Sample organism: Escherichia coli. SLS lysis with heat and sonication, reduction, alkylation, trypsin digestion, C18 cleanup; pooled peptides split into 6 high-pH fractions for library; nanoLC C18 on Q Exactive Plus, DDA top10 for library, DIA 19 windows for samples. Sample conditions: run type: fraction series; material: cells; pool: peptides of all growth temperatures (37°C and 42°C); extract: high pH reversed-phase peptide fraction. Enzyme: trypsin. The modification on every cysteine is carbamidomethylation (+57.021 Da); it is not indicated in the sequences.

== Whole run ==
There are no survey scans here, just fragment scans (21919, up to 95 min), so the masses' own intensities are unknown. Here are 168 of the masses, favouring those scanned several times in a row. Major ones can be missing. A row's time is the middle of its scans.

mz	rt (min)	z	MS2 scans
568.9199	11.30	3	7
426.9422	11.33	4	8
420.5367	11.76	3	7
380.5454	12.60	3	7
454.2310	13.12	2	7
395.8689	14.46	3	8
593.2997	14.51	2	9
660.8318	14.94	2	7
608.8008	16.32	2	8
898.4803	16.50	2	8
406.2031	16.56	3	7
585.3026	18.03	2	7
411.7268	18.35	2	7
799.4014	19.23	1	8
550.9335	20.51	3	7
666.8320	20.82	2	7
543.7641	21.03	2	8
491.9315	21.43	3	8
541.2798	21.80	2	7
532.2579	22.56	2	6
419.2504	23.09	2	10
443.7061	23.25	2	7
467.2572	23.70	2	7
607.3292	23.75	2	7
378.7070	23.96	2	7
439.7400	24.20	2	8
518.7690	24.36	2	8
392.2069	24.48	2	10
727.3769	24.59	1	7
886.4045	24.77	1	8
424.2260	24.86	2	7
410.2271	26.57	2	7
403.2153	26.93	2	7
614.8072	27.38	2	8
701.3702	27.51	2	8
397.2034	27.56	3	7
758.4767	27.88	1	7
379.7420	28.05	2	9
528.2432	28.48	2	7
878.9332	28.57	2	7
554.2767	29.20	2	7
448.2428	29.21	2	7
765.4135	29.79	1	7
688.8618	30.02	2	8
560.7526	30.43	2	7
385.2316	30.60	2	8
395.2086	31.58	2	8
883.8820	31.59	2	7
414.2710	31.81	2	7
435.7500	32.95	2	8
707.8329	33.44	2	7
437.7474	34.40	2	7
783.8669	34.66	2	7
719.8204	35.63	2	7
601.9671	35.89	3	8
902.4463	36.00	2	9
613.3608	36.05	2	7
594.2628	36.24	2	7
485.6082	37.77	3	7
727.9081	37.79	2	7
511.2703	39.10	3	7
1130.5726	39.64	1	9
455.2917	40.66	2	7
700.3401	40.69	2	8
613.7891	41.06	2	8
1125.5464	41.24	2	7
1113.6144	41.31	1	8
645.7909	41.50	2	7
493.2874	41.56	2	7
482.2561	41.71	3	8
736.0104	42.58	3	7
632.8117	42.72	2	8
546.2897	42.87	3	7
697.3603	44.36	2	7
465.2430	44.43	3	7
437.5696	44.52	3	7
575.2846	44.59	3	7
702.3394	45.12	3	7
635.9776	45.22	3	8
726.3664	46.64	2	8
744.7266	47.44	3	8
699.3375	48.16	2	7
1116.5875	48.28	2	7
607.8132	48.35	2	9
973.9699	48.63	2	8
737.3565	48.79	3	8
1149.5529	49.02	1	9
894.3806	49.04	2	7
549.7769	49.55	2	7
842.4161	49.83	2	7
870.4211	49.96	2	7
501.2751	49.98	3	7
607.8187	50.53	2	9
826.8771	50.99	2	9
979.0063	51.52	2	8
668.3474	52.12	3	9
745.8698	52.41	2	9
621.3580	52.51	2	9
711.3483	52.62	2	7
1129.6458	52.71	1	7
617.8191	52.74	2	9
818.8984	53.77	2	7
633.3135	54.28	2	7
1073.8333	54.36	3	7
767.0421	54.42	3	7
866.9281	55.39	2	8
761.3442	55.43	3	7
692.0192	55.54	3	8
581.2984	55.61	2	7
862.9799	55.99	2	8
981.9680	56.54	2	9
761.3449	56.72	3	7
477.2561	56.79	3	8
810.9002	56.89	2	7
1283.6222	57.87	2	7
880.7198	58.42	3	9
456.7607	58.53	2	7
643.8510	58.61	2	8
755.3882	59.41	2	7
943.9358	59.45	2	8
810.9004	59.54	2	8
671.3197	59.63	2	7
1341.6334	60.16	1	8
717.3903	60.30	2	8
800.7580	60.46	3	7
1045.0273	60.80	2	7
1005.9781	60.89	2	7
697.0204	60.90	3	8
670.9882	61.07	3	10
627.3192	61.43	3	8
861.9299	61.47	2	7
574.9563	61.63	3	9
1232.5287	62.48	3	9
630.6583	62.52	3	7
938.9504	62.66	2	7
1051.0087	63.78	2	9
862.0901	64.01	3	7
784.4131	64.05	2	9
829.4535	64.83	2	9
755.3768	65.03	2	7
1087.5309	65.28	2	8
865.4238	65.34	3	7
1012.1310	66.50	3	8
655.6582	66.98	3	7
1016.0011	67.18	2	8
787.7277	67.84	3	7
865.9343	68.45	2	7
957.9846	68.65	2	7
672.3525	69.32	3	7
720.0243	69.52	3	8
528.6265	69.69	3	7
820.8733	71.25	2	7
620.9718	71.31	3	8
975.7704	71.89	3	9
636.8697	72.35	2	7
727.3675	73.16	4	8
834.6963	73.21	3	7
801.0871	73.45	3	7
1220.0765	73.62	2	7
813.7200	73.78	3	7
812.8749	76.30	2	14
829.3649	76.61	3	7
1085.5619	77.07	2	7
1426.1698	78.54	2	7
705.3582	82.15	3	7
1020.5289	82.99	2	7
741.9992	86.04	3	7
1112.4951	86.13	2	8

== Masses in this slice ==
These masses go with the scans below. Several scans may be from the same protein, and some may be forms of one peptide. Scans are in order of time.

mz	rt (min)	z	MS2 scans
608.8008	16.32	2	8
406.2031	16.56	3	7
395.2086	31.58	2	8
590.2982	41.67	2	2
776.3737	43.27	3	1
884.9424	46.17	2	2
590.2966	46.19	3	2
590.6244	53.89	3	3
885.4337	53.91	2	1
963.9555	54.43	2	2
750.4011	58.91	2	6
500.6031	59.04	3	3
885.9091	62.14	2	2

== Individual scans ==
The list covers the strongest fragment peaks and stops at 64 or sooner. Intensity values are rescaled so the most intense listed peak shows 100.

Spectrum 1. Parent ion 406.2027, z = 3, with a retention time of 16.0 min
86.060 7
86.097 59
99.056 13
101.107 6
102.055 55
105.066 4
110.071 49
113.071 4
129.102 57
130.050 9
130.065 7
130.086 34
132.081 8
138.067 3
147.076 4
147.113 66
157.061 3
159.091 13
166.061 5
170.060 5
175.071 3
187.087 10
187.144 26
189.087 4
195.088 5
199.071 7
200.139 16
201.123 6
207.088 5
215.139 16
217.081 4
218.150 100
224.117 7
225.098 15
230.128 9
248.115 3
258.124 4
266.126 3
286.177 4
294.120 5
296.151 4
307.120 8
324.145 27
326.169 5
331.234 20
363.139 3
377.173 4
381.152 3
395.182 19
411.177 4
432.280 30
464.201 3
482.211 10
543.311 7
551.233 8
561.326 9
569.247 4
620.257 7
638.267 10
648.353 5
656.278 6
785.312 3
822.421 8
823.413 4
Proposed sequence: AWHSSSETIAK (99%)
From: Alkyl hydroperoxide reductase C (ahpC, P0AE10)
Peak annotations:
86.097  imm(L/I)
101.107  imm(K)
102.055  imm(E)
110.071  imm(H)
129.102  y1-H2O
130.086  y1-NH3
147.076  internal-SS-CO
147.113  y1
157.061  internal-SS-H2O
159.091  imm(W)
175.071  internal-SS
187.144  internal-TI-CO
189.087  b3-H2O²⁺
199.071  internal-SE-H2O
200.139  y2-H2O
201.123  y2-NH3
207.088  internal-HS-H2O
215.139  internal-TI
217.081  internal-SE
218.150  y2
225.098  internal-HS
230.128  a2
258.124  b2
286.177  internal-TIA
296.151  internal-WH-CO
324.145  internal-WH
331.234  y3
377.173  b3-H2O
395.182  b3
411.177  internal-WHS
432.280  y4
464.201  b4-H2O
482.211  b4
543.311  y5-H2O
551.233  b5-H2O
561.326  y5
569.247  b5
638.267  b6-H2O
648.353  y6
656.278  b6
785.312  b7
822.421  y8

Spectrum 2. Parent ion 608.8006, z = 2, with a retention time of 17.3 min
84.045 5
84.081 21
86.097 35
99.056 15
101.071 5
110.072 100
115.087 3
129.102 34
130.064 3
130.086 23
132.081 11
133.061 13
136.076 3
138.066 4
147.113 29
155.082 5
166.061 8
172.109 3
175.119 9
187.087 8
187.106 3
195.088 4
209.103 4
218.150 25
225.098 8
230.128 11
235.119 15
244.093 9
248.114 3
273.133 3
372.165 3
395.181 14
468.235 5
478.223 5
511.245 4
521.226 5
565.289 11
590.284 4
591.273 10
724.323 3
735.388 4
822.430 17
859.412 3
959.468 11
Same neutral mass as scan 1, in a different charge state. Shared peaks include scan 1's b3, y1, y2 and y8.
Proposed sequence: AWHSSSETIAK (99%)
From: Alkyl hydroperoxide reductase C (ahpC, P0AE10)
Peak annotations:
84.045  imm(E-H2O)
84.081  imm(K-NH3)
86.097  imm(L/I)
110.072  imm(H)
129.102  y1-H2O
130.086  y1-NH3
147.113  y1
218.150  y2
225.098  internal-HS
230.128  a2
395.181  b3
735.388  y7
822.430  y8
959.468  y9

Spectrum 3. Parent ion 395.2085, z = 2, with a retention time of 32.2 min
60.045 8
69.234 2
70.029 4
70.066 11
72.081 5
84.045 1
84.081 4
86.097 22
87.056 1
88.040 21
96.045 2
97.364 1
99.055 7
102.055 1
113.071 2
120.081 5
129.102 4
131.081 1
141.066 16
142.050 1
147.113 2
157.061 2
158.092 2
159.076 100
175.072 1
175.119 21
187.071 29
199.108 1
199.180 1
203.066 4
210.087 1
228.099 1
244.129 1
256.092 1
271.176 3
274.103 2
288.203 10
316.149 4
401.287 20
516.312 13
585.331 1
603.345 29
Proposed sequence: DASDLLR (99%)
From: Alkyl hydroperoxide reductase C (ahpC, P0AE10)
Peak annotations:
60.045  imm(S)
86.097  imm(L/I)
88.040  a1
158.092  y1-NH3
159.076  a2
175.072  internal-SD-CO
175.119  y1
187.071  b2
203.066  internal-SD
256.092  b3-H2O
271.176  y2-NH3
274.103  b3
288.203  y2
316.149  internal-SDL
401.287  y3
516.312  y4
585.331  y5-H2O
603.345  y5

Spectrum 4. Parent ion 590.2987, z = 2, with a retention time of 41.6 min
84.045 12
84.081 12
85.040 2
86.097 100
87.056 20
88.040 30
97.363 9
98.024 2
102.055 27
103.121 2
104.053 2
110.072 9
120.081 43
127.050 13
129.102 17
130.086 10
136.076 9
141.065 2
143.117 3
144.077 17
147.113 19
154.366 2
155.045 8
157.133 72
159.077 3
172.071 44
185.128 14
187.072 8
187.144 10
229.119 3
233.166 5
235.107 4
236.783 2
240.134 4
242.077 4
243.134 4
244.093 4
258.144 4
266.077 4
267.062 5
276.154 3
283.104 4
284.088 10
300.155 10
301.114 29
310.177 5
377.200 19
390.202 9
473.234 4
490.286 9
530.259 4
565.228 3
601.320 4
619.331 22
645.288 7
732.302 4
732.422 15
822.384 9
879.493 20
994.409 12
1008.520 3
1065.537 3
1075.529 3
Proposed sequence: NGEFIEITEK (99%)
From: Alkyl hydroperoxide reductase C (ahpC, P0AE10)
Peak annotations:
84.045  imm(E-H2O)
84.081  imm(K-NH3)
86.097  imm(L/I)
87.056  a1
102.055  imm(E)
120.081  imm(F)
129.102  y1-H2O
130.086  y1-NH3
144.077  a2
147.113  y1
155.045  b2-NH3
159.077  internal-GE-CO
172.071  b2
187.072  internal-GE
243.134  internal-IE
258.144  y2-H2O
276.154  y2
283.104  b3-H2O
284.088  b3-NH3
301.114  b3
377.200  y3
390.202  internal-EFI
490.286  y4
601.320  y5-H2O
619.331  y5
732.422  y6
879.493  y7
1008.520  y8
1065.537  y9
Probably mixed in: AIDFSDGYYK, 2+, precursor 589.77. Ions: b2 185.128, b3 300.155, y2 310.177, y4 530.259, y5 645.288, y8 994.409

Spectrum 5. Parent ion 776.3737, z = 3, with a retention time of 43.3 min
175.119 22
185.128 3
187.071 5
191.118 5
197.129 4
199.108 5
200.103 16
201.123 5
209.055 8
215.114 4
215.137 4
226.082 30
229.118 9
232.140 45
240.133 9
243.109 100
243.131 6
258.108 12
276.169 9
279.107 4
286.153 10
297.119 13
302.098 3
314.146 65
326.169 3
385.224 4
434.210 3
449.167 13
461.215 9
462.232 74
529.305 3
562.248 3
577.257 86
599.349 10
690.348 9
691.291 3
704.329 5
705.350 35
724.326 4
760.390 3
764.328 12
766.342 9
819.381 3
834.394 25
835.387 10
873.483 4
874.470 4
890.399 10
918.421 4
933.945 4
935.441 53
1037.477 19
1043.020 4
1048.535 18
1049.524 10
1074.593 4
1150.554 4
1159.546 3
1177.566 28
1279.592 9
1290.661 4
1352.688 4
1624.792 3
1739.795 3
Proposed sequence: NQAFKN[Deamidated]GEFIEITEKDTEGR (98%)
From: Alkyl hydroperoxide reductase C (ahpC, P0AE10)
Peak annotations:
175.119  y1
187.071  internal-GE
197.129  internal-IT-H2O
200.103  internal-QA
215.114  a2
215.137  internal-IT
226.082  b2-NH3
232.140  y2
243.109  b2
243.131  internal-IE
276.169  internal-FK
286.153  a3
297.119  b3-NH3
302.098  internal-N[Deamidated]GE
314.146  b3
449.167  internal-N[Deamidated]GEF
461.215  b4
462.232  y4
577.257  y5
704.329  b6
705.350  y6
834.394  y7
890.399  b8
918.421  y8-NH3
933.945  y16²⁺
935.441  y8
1037.477  b9
1043.020  y18²⁺
1048.535  y9
1150.554  b10
1159.546  y10-H2O
1177.566  y10
1279.592  b11
1290.661  y11

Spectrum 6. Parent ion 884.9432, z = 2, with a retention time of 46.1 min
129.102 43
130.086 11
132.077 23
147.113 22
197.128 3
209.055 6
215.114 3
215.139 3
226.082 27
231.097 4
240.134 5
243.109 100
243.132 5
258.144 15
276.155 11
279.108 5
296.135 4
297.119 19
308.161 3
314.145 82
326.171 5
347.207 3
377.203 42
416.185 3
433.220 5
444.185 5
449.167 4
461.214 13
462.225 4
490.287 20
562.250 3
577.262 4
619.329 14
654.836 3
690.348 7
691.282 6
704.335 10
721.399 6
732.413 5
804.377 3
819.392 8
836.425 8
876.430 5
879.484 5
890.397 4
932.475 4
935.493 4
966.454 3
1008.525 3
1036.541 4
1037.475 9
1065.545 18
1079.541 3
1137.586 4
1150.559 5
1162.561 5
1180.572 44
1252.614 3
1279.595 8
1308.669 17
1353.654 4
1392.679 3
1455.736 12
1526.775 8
Relative to scan 5, the neutral mass is about 558.23 Da lighter. Recurring here: scan 5's b2, b3, b4, b6, b8, b9, b10 and b11. Shifted by that mass, divided by the ion's charge: that scan's y10 to 619.329 (y5 here), y16²⁺ to 654.836 (y11²⁺ here).
Proposed sequence: NQAFKN[Deamidated]GEFIEITEK (99%)
From: Alkyl hydroperoxide reductase C (ahpC, P0AE10)
Peak annotations:
129.102  y1-H2O
130.086  y1-NH3
147.113  y1
197.128  internal-IT-H2O
215.114  a2
215.139  internal-IT
226.082  b2-NH3
231.097  internal-TE
243.109  b2
243.132  internal-IE
258.144  y2-H2O
276.155  y2
296.135  b3-H2O
297.119  b3-NH3
314.145  b3
347.207  internal-AFK
377.203  y3
433.220  a4
444.185  b4-NH3
449.167  internal-N[Deamidated]GEF
461.214  b4
490.287  y4
619.329  y5
654.836  y11²⁺
704.335  b6
732.413  y6
876.430  precursor-NH3²⁺
879.484  y7
890.397  b8
1008.525  y8
1037.475  b9
1065.545  y9
1150.559  b10
1162.561  y10-H2O
1180.572  y10
1279.595  b11
1308.669  y11
1392.679  b12
1455.736  y12
1526.775  y13

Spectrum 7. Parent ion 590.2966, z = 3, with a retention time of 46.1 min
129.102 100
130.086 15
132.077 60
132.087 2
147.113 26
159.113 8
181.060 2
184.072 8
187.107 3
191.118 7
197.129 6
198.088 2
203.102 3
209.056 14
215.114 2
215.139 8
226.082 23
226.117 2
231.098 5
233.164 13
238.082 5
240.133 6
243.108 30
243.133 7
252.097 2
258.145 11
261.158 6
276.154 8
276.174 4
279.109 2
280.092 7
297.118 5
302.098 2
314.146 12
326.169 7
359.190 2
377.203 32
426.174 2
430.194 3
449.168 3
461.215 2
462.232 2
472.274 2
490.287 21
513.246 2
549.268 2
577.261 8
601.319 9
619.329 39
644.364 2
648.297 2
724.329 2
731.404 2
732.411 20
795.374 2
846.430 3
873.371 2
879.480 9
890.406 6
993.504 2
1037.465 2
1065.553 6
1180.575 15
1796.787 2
The same neutral mass as scan 6, at another charge and at about the same time. Recurring here: scan 6's y2, y3, y4, y5, y6, y7, y9 and y10.
Proposed sequence: NQAFKN[Deamidated]GEFIEITEK (98%)
From: Alkyl hydroperoxide reductase C (ahpC, P0AE10)
Peak annotations:
129.102  y1-H2O
130.086  y1-NH3
147.113  y1
197.129  internal-IT-H2O
203.102  internal-TE-CO
215.114  a2
215.139  internal-IT
226.082  b2-NH3
231.098  internal-TE
233.164  internal-FI-CO
243.108  b2
243.133  internal-IE
258.145  y2-H2O
261.158  internal-FI
276.154  y2
297.118  b3-NH3
302.098  internal-N[Deamidated]GE
314.146  b3
359.190  y3-H2O
377.203  y3
430.194  internal-KN[Deamidated]GE
449.168  internal-N[Deamidated]GEF
461.215  b4
462.232  internal-AFKN[Deamidated]
472.274  y4-H2O
490.287  y4
601.319  y5-H2O
619.329  y5
732.411  y6
873.371  b8-NH3
879.480  y7
890.406  b8
1037.465  b9
1065.553  y9
1180.575  y10

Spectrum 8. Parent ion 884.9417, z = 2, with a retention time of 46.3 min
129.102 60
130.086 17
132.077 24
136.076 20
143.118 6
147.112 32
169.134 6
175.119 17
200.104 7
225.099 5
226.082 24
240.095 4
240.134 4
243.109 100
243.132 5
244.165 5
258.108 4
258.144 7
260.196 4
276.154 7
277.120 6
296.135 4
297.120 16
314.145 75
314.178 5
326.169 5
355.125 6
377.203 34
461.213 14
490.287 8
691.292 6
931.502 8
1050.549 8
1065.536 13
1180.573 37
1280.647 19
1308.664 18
Same neutral mass as scan 7, in a different charge state and at about the same time. Shared peaks include scan 7's b3, b4, y1, y2, y3, y4, y9 and y10.
Proposed sequence: NQAFKN[Deamidated]GEFIEITEK (90%)
From: Alkyl hydroperoxide reductase C (ahpC, P0AE10)
Peak annotations:
129.102  y1-H2O
130.086  y1-NH3
147.112  y1
200.104  internal-QA
225.099  b2-H2O
226.082  b2-NH3
243.109  b2
243.132  internal-IE
258.144  y2-H2O
276.154  y2
277.120  internal-EF
296.135  b3-H2O
297.120  b3-NH3
314.145  b3
377.203  y3
461.213  b4
490.287  y4
1065.536  y9
1180.573  y10
1308.664  y11

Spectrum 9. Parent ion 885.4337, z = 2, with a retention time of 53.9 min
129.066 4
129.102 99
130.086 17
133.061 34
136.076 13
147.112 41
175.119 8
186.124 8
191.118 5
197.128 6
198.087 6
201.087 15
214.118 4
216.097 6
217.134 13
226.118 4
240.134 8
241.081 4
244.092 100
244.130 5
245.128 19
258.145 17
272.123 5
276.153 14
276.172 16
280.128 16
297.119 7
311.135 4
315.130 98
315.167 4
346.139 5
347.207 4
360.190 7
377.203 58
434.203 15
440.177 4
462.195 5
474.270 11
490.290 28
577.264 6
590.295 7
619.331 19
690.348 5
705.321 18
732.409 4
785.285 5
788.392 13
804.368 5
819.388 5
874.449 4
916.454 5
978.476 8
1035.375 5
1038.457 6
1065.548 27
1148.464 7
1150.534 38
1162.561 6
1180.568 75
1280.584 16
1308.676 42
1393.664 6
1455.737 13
Relative to scan 6, this peptide measures about 0.98 Da heavier. Recurring here: that scan's y3, y4, y5, y6, y9, y10, y11 and y12. Moved by the same mass: that scan's b2 to 244.092, b3 to 315.130, b4 to 462.195, b6 to 705.321, b9 to 1038.457.
Proposed sequence: N[Deamidated]QAFKN[Deamidated]GEFIEITEK (90%); alternatively NQ[Deamidated]AFKN[Deamidated]GEFIEITEK (5%)
From: Alkyl hydroperoxide reductase C (ahpC, P0AE10)
Peak annotations, taking the likeliest candidate:
129.102  y1-H2O
130.086  y1-NH3
147.112  y1
216.097  a2
244.092  b2
244.130  internal-KN[Deamidated]
258.145  y2-H2O
276.153  y2
276.172  internal-FK
297.119  b3-H2O
315.130  b3
347.207  internal-AFK
377.203  y3
434.203  a4
462.195  b4
490.290  y4
590.295  b5
619.331  y5
705.321  b6
732.409  y6
1038.457  b9
1065.548  y9
1162.561  y10-H2O
1180.568  y10
1280.584  b11
1308.676  y11
1393.664  b12
1455.737  y12

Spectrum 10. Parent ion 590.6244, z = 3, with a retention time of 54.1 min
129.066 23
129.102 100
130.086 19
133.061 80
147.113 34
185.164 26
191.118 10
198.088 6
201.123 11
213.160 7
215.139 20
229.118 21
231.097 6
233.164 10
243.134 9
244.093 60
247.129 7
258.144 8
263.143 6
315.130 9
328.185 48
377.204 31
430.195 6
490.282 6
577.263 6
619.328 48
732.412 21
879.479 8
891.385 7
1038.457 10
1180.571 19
Same neutral mass as scan 9, in a different charge state and at about the same time. The peaks in common include scan 9's b3, b9, y1, y3, y4, y5, y6 and y10.
Proposed sequence: N[Deamidated]QAFKN[Deamidated]GEFIEITEK (90%); alternatively NQ[Deamidated]AFKN[Deamidated]GEFIEITEK (10%)
From: Alkyl hydroperoxide reductase C (ahpC, P0AE10)
Peak annotations, taking the likeliest candidate:
129.102  y1-H2O
130.086  y1-NH3
147.113  y1
215.139  internal-IT
231.097  internal-TE
243.134  internal-IE
244.093  b2
258.144  y2-H2O
315.130  b3
377.204  y3
430.195  internal-KN[Deamidated]GE
490.282  y4
619.328  y5
732.412  y6
879.479  y7
891.385  b8
1038.457  b9
1180.571  y10

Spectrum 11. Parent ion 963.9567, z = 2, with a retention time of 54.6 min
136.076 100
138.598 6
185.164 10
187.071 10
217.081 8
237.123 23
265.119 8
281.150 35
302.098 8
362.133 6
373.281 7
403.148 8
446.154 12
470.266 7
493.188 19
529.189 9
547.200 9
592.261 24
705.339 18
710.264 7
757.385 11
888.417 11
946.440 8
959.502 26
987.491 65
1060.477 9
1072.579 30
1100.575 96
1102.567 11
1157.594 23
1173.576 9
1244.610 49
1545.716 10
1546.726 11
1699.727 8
Proposed sequence: RLAETGEMVIGSGEDTYV (99%)
From: Flagellar motor switch protein FliG (fliG, P0ABZ3)
Peak annotations:
136.076  imm(Y)
187.071  internal-GE
217.081  internal-DT
237.123  internal-TY-CO
265.119  internal-TY
281.150  y2
302.098  internal-GED
403.148  internal-GEDT
470.266  b4
757.385  b7
888.417  b8
987.491  b9
1072.579  a10
1100.575  b10
1157.594  b11
1244.610  b12
1545.716  b15
1546.726  b15 isotope

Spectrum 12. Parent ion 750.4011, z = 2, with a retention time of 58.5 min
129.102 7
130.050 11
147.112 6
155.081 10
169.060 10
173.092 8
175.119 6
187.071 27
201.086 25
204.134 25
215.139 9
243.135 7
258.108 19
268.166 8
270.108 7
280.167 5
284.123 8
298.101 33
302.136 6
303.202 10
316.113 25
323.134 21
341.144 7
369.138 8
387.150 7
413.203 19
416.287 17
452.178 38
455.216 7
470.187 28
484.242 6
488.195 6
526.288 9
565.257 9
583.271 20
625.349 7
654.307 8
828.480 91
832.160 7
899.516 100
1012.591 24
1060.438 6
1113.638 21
Proposed sequence: EGEATLAPSLDLVGK (99%)
From: Alkyl hydroperoxide reductase C (ahpC, P0AE10)
Peak annotations:
129.102  y1-H2O
147.112  y1
155.081  internal-AT-H2O
169.060  b2-H2O
173.092  internal-AT
187.071  b2
201.086  internal-EA
204.134  y2
215.139  internal-TL
258.108  internal-GEA
284.123  internal-EAT-H2O
298.101  b3-H2O
302.136  internal-EAT
303.202  y3
316.113  b3
369.138  b4-H2O
387.150  b4
413.203  internal-PSLD
416.287  y4
470.187  b5-H2O
488.195  b5
526.288  internal-PSLDL
583.271  b6-H2O
625.349  internal-PSLDLV
654.307  b7-H2O
828.480  y8
899.516  y9
1012.591  y10
1113.638  y11

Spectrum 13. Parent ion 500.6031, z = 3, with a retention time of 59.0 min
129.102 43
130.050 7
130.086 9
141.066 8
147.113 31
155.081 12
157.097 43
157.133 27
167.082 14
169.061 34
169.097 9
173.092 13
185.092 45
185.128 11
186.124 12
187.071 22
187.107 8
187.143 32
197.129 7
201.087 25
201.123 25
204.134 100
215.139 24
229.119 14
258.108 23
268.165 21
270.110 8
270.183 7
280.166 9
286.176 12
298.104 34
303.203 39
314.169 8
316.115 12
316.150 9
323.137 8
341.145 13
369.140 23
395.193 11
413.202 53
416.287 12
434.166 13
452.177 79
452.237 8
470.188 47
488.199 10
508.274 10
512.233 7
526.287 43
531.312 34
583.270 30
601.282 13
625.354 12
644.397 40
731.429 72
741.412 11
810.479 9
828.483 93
The same neutral mass as scan 12, in a different charge state. Shared peaks include scan 12's b2, b3, b5, y1, y2, y3, y4 and y8.
Proposed sequence: EGEATLAPSLDLVGK (99%)
From: Alkyl hydroperoxide reductase C (ahpC, P0AE10)
Peak annotations:
129.102  y1-H2O
130.086  y1-NH3
147.113  y1
155.081  internal-AT-H2O
157.097  internal-VG
157.133  internal-LA-CO
167.082  internal-PS-H2O
169.061  b2-H2O
169.097  internal-AP
173.092  internal-AT
185.092  internal-PS
185.128  internal-LA
186.124  y2-H2O
187.071  b2
187.107  y2-NH3
187.143  internal-TL-CO
197.129  internal-TL-H2O
201.087  internal-EA
201.123  internal-SL
204.134  y2
215.139  internal-TL
229.119  internal-LD
258.108  internal-GEA
270.183  internal-LVG
286.176  y3-NH3
298.104  b3-H2O
303.203  y3
316.115  b3
316.150  internal-SLD
369.140  b4-H2O
413.202  internal-PSLD
416.287  y4
470.188  b5-H2O
488.199  b5
526.287  internal-PSLDL
531.312  y5
583.270  b6-H2O
601.282  b6
625.354  internal-PSLDLV
644.397  y6
731.429  y7
810.479  y8-H2O
828.483  y8

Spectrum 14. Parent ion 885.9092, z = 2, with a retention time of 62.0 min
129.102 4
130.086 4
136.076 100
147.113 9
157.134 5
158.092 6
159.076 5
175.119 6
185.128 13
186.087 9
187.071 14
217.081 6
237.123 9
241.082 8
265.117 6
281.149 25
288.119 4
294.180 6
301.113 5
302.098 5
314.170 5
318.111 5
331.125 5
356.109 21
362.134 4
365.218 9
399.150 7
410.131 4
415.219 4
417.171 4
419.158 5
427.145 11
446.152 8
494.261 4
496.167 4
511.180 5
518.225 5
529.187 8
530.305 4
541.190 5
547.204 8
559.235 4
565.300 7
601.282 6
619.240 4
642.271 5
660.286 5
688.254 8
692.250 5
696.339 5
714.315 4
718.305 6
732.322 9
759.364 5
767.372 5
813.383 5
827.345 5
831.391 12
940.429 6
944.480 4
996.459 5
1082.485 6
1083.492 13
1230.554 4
Relative to scan 11, this peptide measures about 156.09 Da lighter. Recurring here: scan 11's y2. Moved by the same mass: that scan's b4 to 314.170 (b3 here), b7 to 601.282 (b6 here), b8 to 732.322 (b7 here), b9 to 831.391 (b8 here), b10 to 944.480 (b9 here).
Proposed sequence: LAETGEMVIGSGEDTYV (99%)
From: Flagellar motor switch protein FliG (fliG, P0ABZ3)
Peak annotations:
136.076  imm(Y)
157.134  a2
185.128  b2
281.149  y2
288.119  internal-ETG
302.098  internal-GED
314.170  b3
318.111  internal-GEM
331.125  internal-GSGE
415.219  b4
419.158  internal-TGEM
601.282  b6
714.315  b7-H2O
732.322  b7
813.383  b8-H2O
827.345  y8
831.391  b8
940.429  y9
944.480  b9

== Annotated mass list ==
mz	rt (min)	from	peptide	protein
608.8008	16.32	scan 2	AWHSSSETIAK	ahpC
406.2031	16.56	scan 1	AWHSSSETIAK	ahpC
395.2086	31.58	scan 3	DASDLLR	ahpC
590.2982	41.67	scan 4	NGEFIEITEK	ahpC
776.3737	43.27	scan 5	NQAFKN[Deamidated]GEFIEITEKDTEGR	ahpC
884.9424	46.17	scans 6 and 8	NQAFKN[Deamidated]GEFIEITEK	ahpC
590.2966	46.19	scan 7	NQAFKN[Deamidated]GEFIEITEK	ahpC
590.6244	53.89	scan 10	N[Deamidated]QAFKN[Deamidated]GEFIEITEK (site uncertain)	ahpC
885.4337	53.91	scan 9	N[Deamidated]QAFKN[Deamidated]GEFIEITEK (site uncertain)	ahpC
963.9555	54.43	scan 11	RLAETGEMVIGSGEDTYV	fliG
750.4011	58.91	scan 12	EGEATLAPSLDLVGK	ahpC
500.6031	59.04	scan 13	EGEATLAPSLDLVGK	ahpC
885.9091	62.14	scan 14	LAETGEMVIGSGEDTYV	fliG

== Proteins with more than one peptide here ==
- Scans 1, 2, 3, 4, 5, 6, 7, 8, 9, 10, 12 and 13: 6 peptides of Alkyl hydroperoxide reductase C (ahpC, P0AE10). These scans cover residues 13-32, 81-91, 144-150 and 172-186 of its 187 residues.
- Scans 11 and 14: 2 peptides of Flagellar motor switch protein FliG (fliG, P0ABZ3). These scans cover residues 314-331 of its 331 residues.